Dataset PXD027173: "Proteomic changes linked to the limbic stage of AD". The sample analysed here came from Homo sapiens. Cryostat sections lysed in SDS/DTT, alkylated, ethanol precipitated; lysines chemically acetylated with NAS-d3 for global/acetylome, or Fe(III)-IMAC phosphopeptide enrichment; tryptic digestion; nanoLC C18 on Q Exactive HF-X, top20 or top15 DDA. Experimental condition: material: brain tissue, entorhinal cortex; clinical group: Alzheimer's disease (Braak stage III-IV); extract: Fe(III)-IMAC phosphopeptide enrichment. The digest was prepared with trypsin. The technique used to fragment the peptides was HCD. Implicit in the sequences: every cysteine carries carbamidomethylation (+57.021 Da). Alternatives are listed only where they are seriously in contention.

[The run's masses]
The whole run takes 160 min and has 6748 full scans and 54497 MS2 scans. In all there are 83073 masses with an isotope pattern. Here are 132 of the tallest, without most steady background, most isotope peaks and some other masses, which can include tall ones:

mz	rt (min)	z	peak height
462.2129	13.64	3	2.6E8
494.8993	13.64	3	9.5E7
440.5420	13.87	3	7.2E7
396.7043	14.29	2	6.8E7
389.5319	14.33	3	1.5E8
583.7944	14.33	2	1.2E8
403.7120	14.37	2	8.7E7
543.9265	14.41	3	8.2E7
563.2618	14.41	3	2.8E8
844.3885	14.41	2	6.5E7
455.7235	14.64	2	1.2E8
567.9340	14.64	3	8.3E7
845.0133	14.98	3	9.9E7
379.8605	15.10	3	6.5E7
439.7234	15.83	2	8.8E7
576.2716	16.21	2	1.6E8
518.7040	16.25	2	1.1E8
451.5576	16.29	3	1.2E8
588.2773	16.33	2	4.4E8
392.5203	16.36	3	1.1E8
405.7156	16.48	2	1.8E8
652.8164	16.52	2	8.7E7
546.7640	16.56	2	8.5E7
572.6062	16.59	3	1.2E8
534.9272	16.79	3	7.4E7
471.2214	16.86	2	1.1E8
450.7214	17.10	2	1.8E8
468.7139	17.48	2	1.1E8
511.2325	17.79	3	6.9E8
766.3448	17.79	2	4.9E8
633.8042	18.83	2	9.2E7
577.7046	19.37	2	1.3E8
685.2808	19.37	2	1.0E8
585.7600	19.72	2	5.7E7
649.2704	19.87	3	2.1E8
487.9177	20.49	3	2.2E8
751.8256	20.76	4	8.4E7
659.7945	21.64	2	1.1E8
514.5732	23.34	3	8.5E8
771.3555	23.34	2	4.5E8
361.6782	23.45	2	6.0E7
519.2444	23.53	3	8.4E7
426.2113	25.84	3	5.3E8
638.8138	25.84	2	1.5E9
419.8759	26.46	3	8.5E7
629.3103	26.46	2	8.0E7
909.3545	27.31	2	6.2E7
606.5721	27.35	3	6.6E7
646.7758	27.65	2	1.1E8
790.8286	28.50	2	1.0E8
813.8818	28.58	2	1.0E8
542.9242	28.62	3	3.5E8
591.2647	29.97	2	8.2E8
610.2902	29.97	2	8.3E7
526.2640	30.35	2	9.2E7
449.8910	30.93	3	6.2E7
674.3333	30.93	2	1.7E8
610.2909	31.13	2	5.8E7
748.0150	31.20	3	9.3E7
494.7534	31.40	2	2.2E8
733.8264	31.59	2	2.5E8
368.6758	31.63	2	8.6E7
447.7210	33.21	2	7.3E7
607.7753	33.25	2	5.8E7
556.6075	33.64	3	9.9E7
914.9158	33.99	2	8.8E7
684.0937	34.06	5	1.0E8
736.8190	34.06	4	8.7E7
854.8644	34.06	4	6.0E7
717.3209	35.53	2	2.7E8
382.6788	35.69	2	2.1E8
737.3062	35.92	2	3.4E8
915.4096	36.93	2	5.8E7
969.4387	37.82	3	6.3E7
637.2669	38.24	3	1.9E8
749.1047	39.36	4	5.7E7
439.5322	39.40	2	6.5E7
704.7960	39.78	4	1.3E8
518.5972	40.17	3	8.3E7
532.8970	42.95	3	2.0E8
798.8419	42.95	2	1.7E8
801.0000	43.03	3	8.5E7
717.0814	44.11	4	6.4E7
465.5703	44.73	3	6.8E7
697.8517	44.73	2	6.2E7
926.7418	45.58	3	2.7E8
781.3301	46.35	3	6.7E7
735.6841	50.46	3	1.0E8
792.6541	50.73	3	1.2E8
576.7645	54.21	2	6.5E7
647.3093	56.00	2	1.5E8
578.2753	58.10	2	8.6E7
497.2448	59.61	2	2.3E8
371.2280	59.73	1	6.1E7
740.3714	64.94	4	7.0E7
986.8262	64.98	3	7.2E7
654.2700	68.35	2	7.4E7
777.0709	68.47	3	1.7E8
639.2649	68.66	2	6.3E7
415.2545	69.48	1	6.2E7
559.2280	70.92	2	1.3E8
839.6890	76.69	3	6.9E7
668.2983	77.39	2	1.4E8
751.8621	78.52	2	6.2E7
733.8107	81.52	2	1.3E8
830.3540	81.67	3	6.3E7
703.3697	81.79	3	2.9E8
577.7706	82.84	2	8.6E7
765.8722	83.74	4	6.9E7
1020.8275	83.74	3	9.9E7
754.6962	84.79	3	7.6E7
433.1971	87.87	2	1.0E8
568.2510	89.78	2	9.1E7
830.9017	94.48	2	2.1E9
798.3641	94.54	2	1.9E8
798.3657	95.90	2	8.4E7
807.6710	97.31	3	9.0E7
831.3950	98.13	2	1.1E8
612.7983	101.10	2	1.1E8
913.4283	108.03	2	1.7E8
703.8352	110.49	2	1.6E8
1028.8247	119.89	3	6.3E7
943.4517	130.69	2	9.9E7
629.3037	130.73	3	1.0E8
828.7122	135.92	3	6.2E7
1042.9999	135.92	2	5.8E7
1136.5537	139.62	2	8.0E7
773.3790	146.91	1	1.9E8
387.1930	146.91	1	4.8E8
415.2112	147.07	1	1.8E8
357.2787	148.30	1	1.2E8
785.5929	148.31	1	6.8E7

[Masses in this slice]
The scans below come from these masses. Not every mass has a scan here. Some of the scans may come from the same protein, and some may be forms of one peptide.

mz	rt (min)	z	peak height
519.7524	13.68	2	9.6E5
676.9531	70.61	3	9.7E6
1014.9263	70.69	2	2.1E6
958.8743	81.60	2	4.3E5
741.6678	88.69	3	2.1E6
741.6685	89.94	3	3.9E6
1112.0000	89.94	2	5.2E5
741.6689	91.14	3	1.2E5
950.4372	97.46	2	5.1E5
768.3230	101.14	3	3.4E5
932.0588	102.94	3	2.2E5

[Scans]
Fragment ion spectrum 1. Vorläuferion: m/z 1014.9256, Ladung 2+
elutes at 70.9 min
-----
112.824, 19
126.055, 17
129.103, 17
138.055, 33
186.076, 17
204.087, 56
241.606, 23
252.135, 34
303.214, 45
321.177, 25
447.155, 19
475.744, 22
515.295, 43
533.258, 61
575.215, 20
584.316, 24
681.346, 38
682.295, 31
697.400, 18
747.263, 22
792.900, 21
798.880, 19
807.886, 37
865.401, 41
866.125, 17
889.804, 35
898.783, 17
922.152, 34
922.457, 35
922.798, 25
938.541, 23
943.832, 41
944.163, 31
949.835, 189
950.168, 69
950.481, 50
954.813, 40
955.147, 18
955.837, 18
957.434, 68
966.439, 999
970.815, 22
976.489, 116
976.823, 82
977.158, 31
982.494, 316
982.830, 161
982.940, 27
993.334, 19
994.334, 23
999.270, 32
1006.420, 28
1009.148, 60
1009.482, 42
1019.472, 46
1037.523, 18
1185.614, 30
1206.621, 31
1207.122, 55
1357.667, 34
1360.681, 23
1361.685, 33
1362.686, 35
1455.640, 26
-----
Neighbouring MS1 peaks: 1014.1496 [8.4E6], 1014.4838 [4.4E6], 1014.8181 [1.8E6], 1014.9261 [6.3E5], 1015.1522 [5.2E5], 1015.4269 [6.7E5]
Ranked matches:
1. MADEQGDMDLQIS(+79.97)PDRK (0.90)
Peak annotations: 303.214 (y2+), 515.295 (y4+), 682.295 (y5+), 1006.420 (precursor-NH3++), 584.316 (y5-H3PO4+), 938.541 (y8-H3PO4+), 994.334 (b9+ isotope), 747.263 (b7+), 575.215 (b5+), 993.334 (b9+), 447.155 (b4+), 697.400 (y6-H3PO4+), 129.103 (y1-H2O+)

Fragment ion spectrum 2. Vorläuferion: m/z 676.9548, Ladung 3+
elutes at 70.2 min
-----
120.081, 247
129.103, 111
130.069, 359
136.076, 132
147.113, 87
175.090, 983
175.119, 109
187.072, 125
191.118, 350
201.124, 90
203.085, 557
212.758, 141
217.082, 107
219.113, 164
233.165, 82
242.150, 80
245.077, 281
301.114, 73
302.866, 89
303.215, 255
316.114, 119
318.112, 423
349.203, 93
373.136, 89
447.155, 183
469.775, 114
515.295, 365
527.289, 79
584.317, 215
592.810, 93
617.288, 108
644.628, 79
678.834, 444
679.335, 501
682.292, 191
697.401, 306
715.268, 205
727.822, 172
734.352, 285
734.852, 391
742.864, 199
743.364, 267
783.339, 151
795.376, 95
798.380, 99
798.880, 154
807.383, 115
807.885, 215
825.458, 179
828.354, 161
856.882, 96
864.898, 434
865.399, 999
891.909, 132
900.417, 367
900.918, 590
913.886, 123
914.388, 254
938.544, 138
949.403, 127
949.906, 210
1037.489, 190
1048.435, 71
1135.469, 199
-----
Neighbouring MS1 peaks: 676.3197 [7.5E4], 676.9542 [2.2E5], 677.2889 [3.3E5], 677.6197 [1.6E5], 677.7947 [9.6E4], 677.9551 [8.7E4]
The same neutral mass as scan 1, at another charge. Recurring here: that scan's b4+, y2+, y4+ and y5+.
Ranked matches:
1. MADEQGDMDLQIS(+79.97)PDRK (0.99)
Peak annotations: 175.090 (a2+), 900.918 (y16-H3PO4++ isotope), 203.085 (b2+), 679.335 (y12-H3PO4++ isotope), 678.834 (y12-H3PO4++), 864.898 (y15-H3PO4++), 318.112 (b3+), 900.417 (y16-H3PO4++), 515.295 (y4+), 697.401 (y6-H3PO4+), 245.077 (int(DE)), 743.364 (y13-H3PO4++ isotope), 303.215 (y2+), 914.388 (y15++ isotope), 807.885 (y14-H3PO4++ isotope), 584.317 (y5-H3PO4+), 949.906 (y16++ isotope), 742.864 (y13-H3PO4++), 682.292 (y5+), 447.155 (b4+), 825.458 (y7-H3PO4+), 727.822 (y12++), 783.339 (y13-NH3++), 938.544 (y8-H3PO4+), 949.403 (y16++), 187.072 (int(AD)), 913.886 (y15++), 316.114 (int(ADE)), 807.383 (y14-H3PO4++), 469.775 (y8-H3PO4++), 129.103 (y1-H2O+), 217.082 (int(DE-CO)), 795.376 (y6+), 349.203 (y6-H3PO4++), 592.810 (y10-H3PO4++), 373.136 (int(DEQ)), 147.113 (y1+), 242.150 (int(LQ)), 527.289 (y9-H3PO4++), 301.114 (int(QGD))

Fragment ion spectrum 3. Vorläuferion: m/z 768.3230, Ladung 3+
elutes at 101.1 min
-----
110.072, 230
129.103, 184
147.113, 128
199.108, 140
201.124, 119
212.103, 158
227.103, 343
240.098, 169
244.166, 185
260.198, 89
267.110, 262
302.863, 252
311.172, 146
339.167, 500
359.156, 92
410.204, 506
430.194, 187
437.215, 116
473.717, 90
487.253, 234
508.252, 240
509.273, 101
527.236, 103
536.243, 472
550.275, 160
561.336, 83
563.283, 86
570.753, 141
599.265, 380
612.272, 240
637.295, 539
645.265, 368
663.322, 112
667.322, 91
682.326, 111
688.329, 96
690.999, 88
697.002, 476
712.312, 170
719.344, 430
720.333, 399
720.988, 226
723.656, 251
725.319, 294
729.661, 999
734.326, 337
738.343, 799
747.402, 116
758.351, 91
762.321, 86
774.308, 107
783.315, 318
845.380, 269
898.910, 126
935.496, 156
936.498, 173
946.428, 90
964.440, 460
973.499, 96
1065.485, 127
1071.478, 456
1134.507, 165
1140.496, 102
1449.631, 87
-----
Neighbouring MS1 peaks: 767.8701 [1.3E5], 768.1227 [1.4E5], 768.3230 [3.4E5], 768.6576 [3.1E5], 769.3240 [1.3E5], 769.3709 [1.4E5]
Ranked matches:
1. HEGLAETPETS(+79.97)PESLSFS(+79.97)PK (0.85)
2. HEGLAETPETS(+79.97)PESLS(+79.97)FSPK (0.10)
These differ only in where the modification sits.
Peak annotations for the first candidate: 738.343 (b7+), 637.295 (b6+), 536.243 (y9++), 964.440 (b9+), 1071.478 (y9+), 720.333 (b7-H2O+), 645.265 (y5+), 227.103 (int(PE)), 734.326 (y13-H3PO4++), 783.315 (y13++), 845.380 (y7+), 267.110 (b2+), 508.252 (b5+), 487.253 (y9-H3PO4++), 110.072 (immonium H), 244.166 (y2+), 129.103 (y1-H2O+), 1134.507 (b11-H3PO4+), 570.753 (y10-H3PO4++), 199.108 (int(TP)), 147.113 (y1+), 1065.485 (b10+), 201.124 (int(SL)), 437.215 (b4+), 747.402 (y7-H3PO4+), 774.308 (y13-H2O++), 527.236 (y9-H2O++), 1140.496 (y10-H3PO4+), 973.499 (y9-H3PO4+), 758.351 (y6+), 473.717 (b9-H2O++), 946.428 (b9-H2O+), 762.321 (precursor-H2O+++)

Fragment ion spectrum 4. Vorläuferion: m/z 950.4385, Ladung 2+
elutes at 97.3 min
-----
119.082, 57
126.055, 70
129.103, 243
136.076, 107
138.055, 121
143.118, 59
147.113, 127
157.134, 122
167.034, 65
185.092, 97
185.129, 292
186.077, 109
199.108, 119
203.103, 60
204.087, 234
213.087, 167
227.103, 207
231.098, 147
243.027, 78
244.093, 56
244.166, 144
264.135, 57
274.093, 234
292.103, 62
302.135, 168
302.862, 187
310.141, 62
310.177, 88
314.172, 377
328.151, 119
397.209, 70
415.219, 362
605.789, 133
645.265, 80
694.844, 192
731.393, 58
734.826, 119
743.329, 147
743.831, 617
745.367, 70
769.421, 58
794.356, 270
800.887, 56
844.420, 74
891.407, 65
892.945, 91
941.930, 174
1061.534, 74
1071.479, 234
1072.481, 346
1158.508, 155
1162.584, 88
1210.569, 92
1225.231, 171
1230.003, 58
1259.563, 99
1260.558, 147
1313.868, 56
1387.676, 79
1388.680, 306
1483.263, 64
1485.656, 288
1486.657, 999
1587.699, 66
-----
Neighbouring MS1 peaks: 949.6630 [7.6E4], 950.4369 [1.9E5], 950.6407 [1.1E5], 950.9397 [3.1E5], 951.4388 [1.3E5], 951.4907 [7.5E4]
Relative to scan 3, the neutral mass is about 403.08 Da lighter. The peaks in common include that scan's y1+, y2+, y5+ and y9+.
Ranked matches:
1. LAETPETSPESLSFS(+79.97)PK (0.80)
2. LAETPETSPESLS(+79.97)FSPK (0.15)
These differ only in where the modification sits.
Peak annotations for the first candidate: 314.172 (b3+), 415.219 (b4+), 185.129 (b2+), 1485.656 (y13+), 129.103 (y1-H2O+), 1071.479 (y9+), 941.930 (precursor-NH3++), 302.135 (int(AET)), 1158.508 (y10+), 743.329 (y13++), 1260.558 (y11+ isotope), 244.166 (y2+), 147.113 (y1+), 157.134 (a2+), 328.151 (int(ETP)), 1259.563 (y11+), 645.265 (y5+), 1387.676 (y13-H3PO4+), 397.209 (b4-H2O+), 310.141 (int(ETP-H2O))

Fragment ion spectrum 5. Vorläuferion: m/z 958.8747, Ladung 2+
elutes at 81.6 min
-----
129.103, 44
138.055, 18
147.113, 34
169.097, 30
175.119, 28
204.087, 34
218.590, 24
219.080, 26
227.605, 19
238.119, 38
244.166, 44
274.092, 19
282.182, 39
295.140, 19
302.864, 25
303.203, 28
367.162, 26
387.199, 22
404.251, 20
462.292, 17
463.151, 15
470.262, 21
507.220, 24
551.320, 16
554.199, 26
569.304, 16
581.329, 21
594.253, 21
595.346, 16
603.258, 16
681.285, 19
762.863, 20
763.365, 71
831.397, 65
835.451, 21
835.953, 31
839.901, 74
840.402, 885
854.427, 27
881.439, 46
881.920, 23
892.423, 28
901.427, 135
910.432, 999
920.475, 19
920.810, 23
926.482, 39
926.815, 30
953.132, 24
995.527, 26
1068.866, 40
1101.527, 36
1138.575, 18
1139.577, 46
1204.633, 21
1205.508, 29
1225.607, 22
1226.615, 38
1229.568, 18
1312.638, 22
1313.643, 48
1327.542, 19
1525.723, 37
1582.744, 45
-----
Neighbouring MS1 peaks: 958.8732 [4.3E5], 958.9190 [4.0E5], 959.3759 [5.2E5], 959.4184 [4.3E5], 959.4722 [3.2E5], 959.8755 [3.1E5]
Ranked matches:
1. M(+15.99)ADEQGDMDLQIS(+79.97)PDR (0.90)
Peak annotations: 175.119 (y1+), 554.199 (y4+), 219.080 (b2+), 387.199 (y3+), 569.304 (y5-H3PO4+), 463.151 (b4+)

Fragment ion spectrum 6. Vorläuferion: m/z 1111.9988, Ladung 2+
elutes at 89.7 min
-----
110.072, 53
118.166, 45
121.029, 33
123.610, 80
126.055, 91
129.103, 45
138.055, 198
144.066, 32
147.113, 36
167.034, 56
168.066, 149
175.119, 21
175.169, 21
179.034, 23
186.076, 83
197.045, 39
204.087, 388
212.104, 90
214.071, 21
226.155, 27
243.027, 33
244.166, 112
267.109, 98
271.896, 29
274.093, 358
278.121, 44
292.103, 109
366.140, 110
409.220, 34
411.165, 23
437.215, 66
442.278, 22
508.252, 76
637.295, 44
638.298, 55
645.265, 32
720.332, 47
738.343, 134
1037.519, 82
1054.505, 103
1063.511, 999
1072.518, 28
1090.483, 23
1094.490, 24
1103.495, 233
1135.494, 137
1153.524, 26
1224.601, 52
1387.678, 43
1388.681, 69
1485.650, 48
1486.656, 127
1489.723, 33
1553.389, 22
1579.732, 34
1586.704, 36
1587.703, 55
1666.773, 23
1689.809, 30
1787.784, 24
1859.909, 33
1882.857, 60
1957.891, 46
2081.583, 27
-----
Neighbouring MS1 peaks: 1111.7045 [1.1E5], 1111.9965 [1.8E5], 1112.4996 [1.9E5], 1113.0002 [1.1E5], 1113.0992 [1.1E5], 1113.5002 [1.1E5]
Relative to scan 3, the neutral mass is about 79.96 Da lighter. Shared peaks include that scan's b2+, b4+, b5+, b6+, b7+, y1+, y2+ and y5+.
Ranked matches:
1. HEGLAETPETSPESLSFS(+79.97)PK (0.85)
Peak annotations: 1103.495 (precursor-NH3++), 738.343 (b7+), 244.166 (y2+), 267.109 (b2+), 508.252 (b5+), 1388.681 (y13-H3PO4+ isotope), 437.215 (b4+), 1587.703 (y14+ isotope), 110.072 (immonium H), 1485.650 (y13+), 720.332 (b7-H2O+), 129.103 (y1-H2O+), 637.295 (b6+), 1387.678 (y13-H3PO4+), 147.113 (y1+), 1586.704 (y14+), 409.220 (a4+), 645.265 (y5+), 226.155 (y2-H2O+), 411.165 (y3+)

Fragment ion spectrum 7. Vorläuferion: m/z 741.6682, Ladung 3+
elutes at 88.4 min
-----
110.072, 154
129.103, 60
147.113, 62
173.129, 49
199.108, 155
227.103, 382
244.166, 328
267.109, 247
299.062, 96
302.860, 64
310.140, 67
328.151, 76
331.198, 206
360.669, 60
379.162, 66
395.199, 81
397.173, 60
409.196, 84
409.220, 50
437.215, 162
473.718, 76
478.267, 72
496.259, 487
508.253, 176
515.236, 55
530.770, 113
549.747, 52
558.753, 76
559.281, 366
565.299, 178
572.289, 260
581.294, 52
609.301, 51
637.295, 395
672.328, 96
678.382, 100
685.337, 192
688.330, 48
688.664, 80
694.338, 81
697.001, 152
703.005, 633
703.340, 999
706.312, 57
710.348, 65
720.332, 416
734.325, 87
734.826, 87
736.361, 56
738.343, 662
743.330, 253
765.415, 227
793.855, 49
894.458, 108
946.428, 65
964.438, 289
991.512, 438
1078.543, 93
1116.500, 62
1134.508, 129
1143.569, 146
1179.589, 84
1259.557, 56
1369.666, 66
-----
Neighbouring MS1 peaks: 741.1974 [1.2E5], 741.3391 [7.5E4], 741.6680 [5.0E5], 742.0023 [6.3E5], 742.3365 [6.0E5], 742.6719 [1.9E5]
The same neutral mass as scan 6, in a different charge state. A modification may sit on another residue here, which would move the fragments between the two sites. The peaks in common include scan 6's b2+, b4+, b5+, b6+, b7+, y1+ and y2+.
Ranked matches:
1. HEGLAETPETS(+79.97)PESLSFSPK (0.75)
2. HEGLAETPET(+79.97)SPESLSFSPK (0.20)
These differ only in where the modification sits.
Peak annotations for the first candidate: 738.343 (b7+), 496.259 (y9++), 991.512 (y9+), 720.332 (b7-H2O+), 637.295 (b6+), 227.103 (int(PE)), 244.166 (y2+), 964.438 (b9+), 743.330 (y13++), 267.109 (b2+), 765.415 (y7+), 331.198 (y3+), 565.299 (y5+), 508.253 (b5+), 437.215 (b4+), 199.108 (int(TP)), 110.072 (immonium H), 1134.508 (b11-H3PO4+), 530.770 (y10-H3PO4++), 894.458 (y8+), 678.382 (y6+), 734.826 (y13-H2O++ isotope), 734.325 (y13-H2O++), 409.196 (b8-H2O++), 694.338 (y13-H3PO4++), 473.718 (b9-H2O++), 328.151 (int(ETP)), 478.267 (y4+), 310.140 (int(ETP-H2O)), 946.428 (b9-H2O+), 710.348 (a7+), 147.113 (y1+), 360.669 (b7-H2O++), 129.103 (y1-H2O+), 1259.557 (y11+), 581.294 (y11-H3PO4++), 609.301 (a6+), 409.220 (a4+), 793.855 (y14++)

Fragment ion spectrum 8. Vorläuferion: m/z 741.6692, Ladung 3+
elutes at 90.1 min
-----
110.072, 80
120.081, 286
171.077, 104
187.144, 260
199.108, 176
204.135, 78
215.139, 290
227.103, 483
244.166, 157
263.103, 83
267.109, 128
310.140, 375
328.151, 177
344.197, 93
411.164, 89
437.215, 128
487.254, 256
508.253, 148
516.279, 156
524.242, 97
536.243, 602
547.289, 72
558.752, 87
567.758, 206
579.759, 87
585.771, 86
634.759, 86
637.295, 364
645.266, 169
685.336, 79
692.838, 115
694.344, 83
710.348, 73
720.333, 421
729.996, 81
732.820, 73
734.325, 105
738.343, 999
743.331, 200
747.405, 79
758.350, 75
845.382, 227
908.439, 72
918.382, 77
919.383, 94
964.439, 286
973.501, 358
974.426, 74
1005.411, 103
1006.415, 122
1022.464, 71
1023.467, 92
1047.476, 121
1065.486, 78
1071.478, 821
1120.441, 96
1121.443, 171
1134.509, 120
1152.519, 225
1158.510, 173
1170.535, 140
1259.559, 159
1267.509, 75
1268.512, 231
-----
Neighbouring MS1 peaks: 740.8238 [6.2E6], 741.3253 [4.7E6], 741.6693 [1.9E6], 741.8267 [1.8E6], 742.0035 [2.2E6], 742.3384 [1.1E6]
The same neutral mass as scan 6, at another charge and at about the same time. Recurring here: scan 6's b2+, b4+, b5+, b6+, b7+, y2+, y3+ and y5+.
Ranked matches:
1. HEGLAETPETSPESLSFS(+79.97)PK (0.98)
Peak annotations: 738.343 (b7+), 1071.478 (y9+), 536.243 (y9++), 227.103 (int(PE)), 720.333 (b7-H2O+), 310.140 (int(ETP-H2O)), 637.295 (b6+), 973.501 (y9-H3PO4+), 120.081 (immonium F), 964.439 (b9+), 487.254 (y9-H3PO4++), 845.382 (y7+), 1152.519 (b11+), 567.758 (b11-H2O++), 743.331 (y13++), 328.151 (int(ETP)), 199.108 (int(TP)), 1158.510 (y10+), 645.266 (y5+), 1259.559 (y11+), 244.166 (y2+), 508.253 (b5+), 437.215 (b4+), 267.109 (b2+), 1047.476 (b10-H2O+), 1134.509 (b11-H2O+), 734.325 (y13-H2O++), 524.242 (b10-H2O++), 411.164 (y3+), 579.759 (y10++), 694.344 (y13-H3PO4++), 110.072 (immonium H), 747.405 (y7-H3PO4+), 1065.486 (b10+), 758.350 (y6+), 974.426 (y8+), 710.348 (a7+), 547.289 (y5-H3PO4+)

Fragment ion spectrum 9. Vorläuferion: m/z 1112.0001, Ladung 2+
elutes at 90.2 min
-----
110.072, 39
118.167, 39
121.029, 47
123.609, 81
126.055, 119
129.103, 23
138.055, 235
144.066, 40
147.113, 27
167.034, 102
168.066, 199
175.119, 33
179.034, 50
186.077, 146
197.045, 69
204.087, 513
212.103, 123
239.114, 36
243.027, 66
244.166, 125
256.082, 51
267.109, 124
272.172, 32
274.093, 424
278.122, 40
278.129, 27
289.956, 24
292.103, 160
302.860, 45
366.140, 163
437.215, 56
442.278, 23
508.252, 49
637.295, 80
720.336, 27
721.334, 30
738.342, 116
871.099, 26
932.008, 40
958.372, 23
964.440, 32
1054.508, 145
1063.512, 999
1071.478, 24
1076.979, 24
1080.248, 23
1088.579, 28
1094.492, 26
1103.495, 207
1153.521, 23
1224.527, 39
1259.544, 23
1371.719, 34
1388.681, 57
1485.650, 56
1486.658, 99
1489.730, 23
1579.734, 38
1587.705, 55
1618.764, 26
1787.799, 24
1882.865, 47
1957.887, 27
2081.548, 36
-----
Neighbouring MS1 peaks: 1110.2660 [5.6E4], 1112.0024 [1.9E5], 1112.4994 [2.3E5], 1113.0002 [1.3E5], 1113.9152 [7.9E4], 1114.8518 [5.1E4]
Ranked matches:
1. HEGLAETPETSPESLSFS(+79.97)PK (0.50)
2. HEGLAETPETSPESLS(+79.97)FSPK (0.20)
3. HEGLAETPETSPES(+79.97)LSFSPK (0.15)
These differ only in where the modification sits.
Peak annotations for the first candidate: 1103.495 (precursor-NH3++), 244.166 (y2+), 267.109 (b2+), 738.342 (b7+), 1486.658 (y13+ isotope), 637.295 (b6+), 1485.650 (y13+), 437.215 (b4+), 508.252 (b5+), 110.072 (immonium H), 239.114 (a2+), 964.440 (b9+), 147.113 (y1+), 720.336 (b7-H2O+), 1071.478 (y9+), 129.103 (y1-H2O+)

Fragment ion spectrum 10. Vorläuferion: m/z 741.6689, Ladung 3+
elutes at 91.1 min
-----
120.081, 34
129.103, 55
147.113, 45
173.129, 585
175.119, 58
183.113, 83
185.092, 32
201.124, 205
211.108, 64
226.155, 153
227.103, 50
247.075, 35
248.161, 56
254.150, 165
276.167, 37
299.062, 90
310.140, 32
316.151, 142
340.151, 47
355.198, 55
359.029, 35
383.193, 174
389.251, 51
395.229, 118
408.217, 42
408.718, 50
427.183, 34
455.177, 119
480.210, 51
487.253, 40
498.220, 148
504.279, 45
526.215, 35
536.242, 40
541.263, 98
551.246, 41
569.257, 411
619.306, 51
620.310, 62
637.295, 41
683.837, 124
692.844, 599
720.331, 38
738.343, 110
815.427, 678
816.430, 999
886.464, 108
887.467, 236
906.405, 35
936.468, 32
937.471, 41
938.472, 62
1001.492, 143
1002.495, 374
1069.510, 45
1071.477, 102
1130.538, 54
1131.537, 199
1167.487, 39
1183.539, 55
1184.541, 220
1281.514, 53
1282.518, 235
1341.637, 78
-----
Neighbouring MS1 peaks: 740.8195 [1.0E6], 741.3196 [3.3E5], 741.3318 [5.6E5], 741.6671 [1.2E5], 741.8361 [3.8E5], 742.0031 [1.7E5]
Ranked matches:
1. HEGLAETPETSPESLSFS(+79.97)PK (0.25)
2. HEGLAETPETSPESLS(+79.97)FSPK (0.20)
3. HEGLAETPETSPES(+79.97)LSFSPK (0.10)
These differ only in where the modification sits.
Peak annotations for the first candidate: 226.155 (y2-H2O+), 738.343 (b7+), 1071.477 (y9+), 129.103 (y1-H2O+), 147.113 (y1+), 637.295 (b6+), 487.253 (y9-H3PO4++), 536.242 (y9++), 720.331 (b7-H2O+), 120.081 (immonium F)

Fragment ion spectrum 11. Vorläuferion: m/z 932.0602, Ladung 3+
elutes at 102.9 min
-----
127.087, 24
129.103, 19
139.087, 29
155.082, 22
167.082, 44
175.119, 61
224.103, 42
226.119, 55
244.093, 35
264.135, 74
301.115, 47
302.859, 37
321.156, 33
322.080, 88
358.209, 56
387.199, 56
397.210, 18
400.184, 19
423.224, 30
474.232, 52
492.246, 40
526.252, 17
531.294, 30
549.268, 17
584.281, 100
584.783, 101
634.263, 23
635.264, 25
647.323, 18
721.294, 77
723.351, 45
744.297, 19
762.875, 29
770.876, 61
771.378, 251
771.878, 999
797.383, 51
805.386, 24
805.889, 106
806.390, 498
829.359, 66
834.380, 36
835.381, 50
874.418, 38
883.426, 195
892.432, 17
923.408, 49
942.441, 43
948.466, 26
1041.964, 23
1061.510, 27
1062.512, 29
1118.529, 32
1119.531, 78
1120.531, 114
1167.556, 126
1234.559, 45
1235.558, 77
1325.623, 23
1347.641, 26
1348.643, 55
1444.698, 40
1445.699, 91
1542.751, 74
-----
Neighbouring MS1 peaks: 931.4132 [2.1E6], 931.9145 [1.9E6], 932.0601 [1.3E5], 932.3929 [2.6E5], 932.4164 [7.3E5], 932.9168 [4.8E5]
Ranked matches:
1. NEGVAGS(+79.97)PCGSLMEGTPQISSEESYK (0.80)
2. NEGVAGSPCGS(+79.97)LMEGTPQISSEESYK (0.10)
These differ only in where the modification sits.
Peak annotations for the first candidate: 1167.556 (y10+), 584.783 (y10++ isotope), 584.281 (y10++), 829.359 (y7+), 301.115 (b3+), 942.441 (y8+), 244.093 (b2+), 1325.623 (y12+), 1041.964 (y19-NH3++), 129.103 (y1-H2O+), 400.184 (b4+), 397.210 (y3+), 526.252 (y4+)

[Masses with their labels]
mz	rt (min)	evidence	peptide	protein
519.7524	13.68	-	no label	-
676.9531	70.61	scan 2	MADEQGDMDLQIS(+79.97)PDRK	ANK2
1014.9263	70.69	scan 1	MADEQGDMDLQIS(+79.97)PDRK	ANK2
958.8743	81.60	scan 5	M(+15.99)ADEQGDMDLQIS(+79.97)PDR	ANK2
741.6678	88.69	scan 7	HEGLAETPETS(+79.97)PESLSFSPK (site uncertain)	ANK2
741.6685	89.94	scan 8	HEGLAETPETSPESLSFS(+79.97)PK	ANK2
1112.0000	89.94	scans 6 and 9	HEGLAETPETSPESLSFS(+79.97)PK	ANK2
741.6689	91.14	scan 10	HEGLAETPETSPESLSFS(+79.97)PK (only a guess)	ANK2, if the peptide is right
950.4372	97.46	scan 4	LAETPETSPESLSFS(+79.97)PK (site uncertain)	ANK2
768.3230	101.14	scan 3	HEGLAETPETS(+79.97)PESLSFS(+79.97)PK (site uncertain)	ANK2
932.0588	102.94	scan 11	NEGVAGS(+79.97)PCGSLMEGTPQISSEESYK (site uncertain)	ANK2

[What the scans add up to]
- Scans 1, 2, 3, 4, 5, 6, 7, 8, 9 and 11: 5 peptides of Ankyrin-2 (ANK2, Q01484). These scans cover residues 2115-2131 and 2207-2252 of its 3957 residues. Scan 10 may belong here too.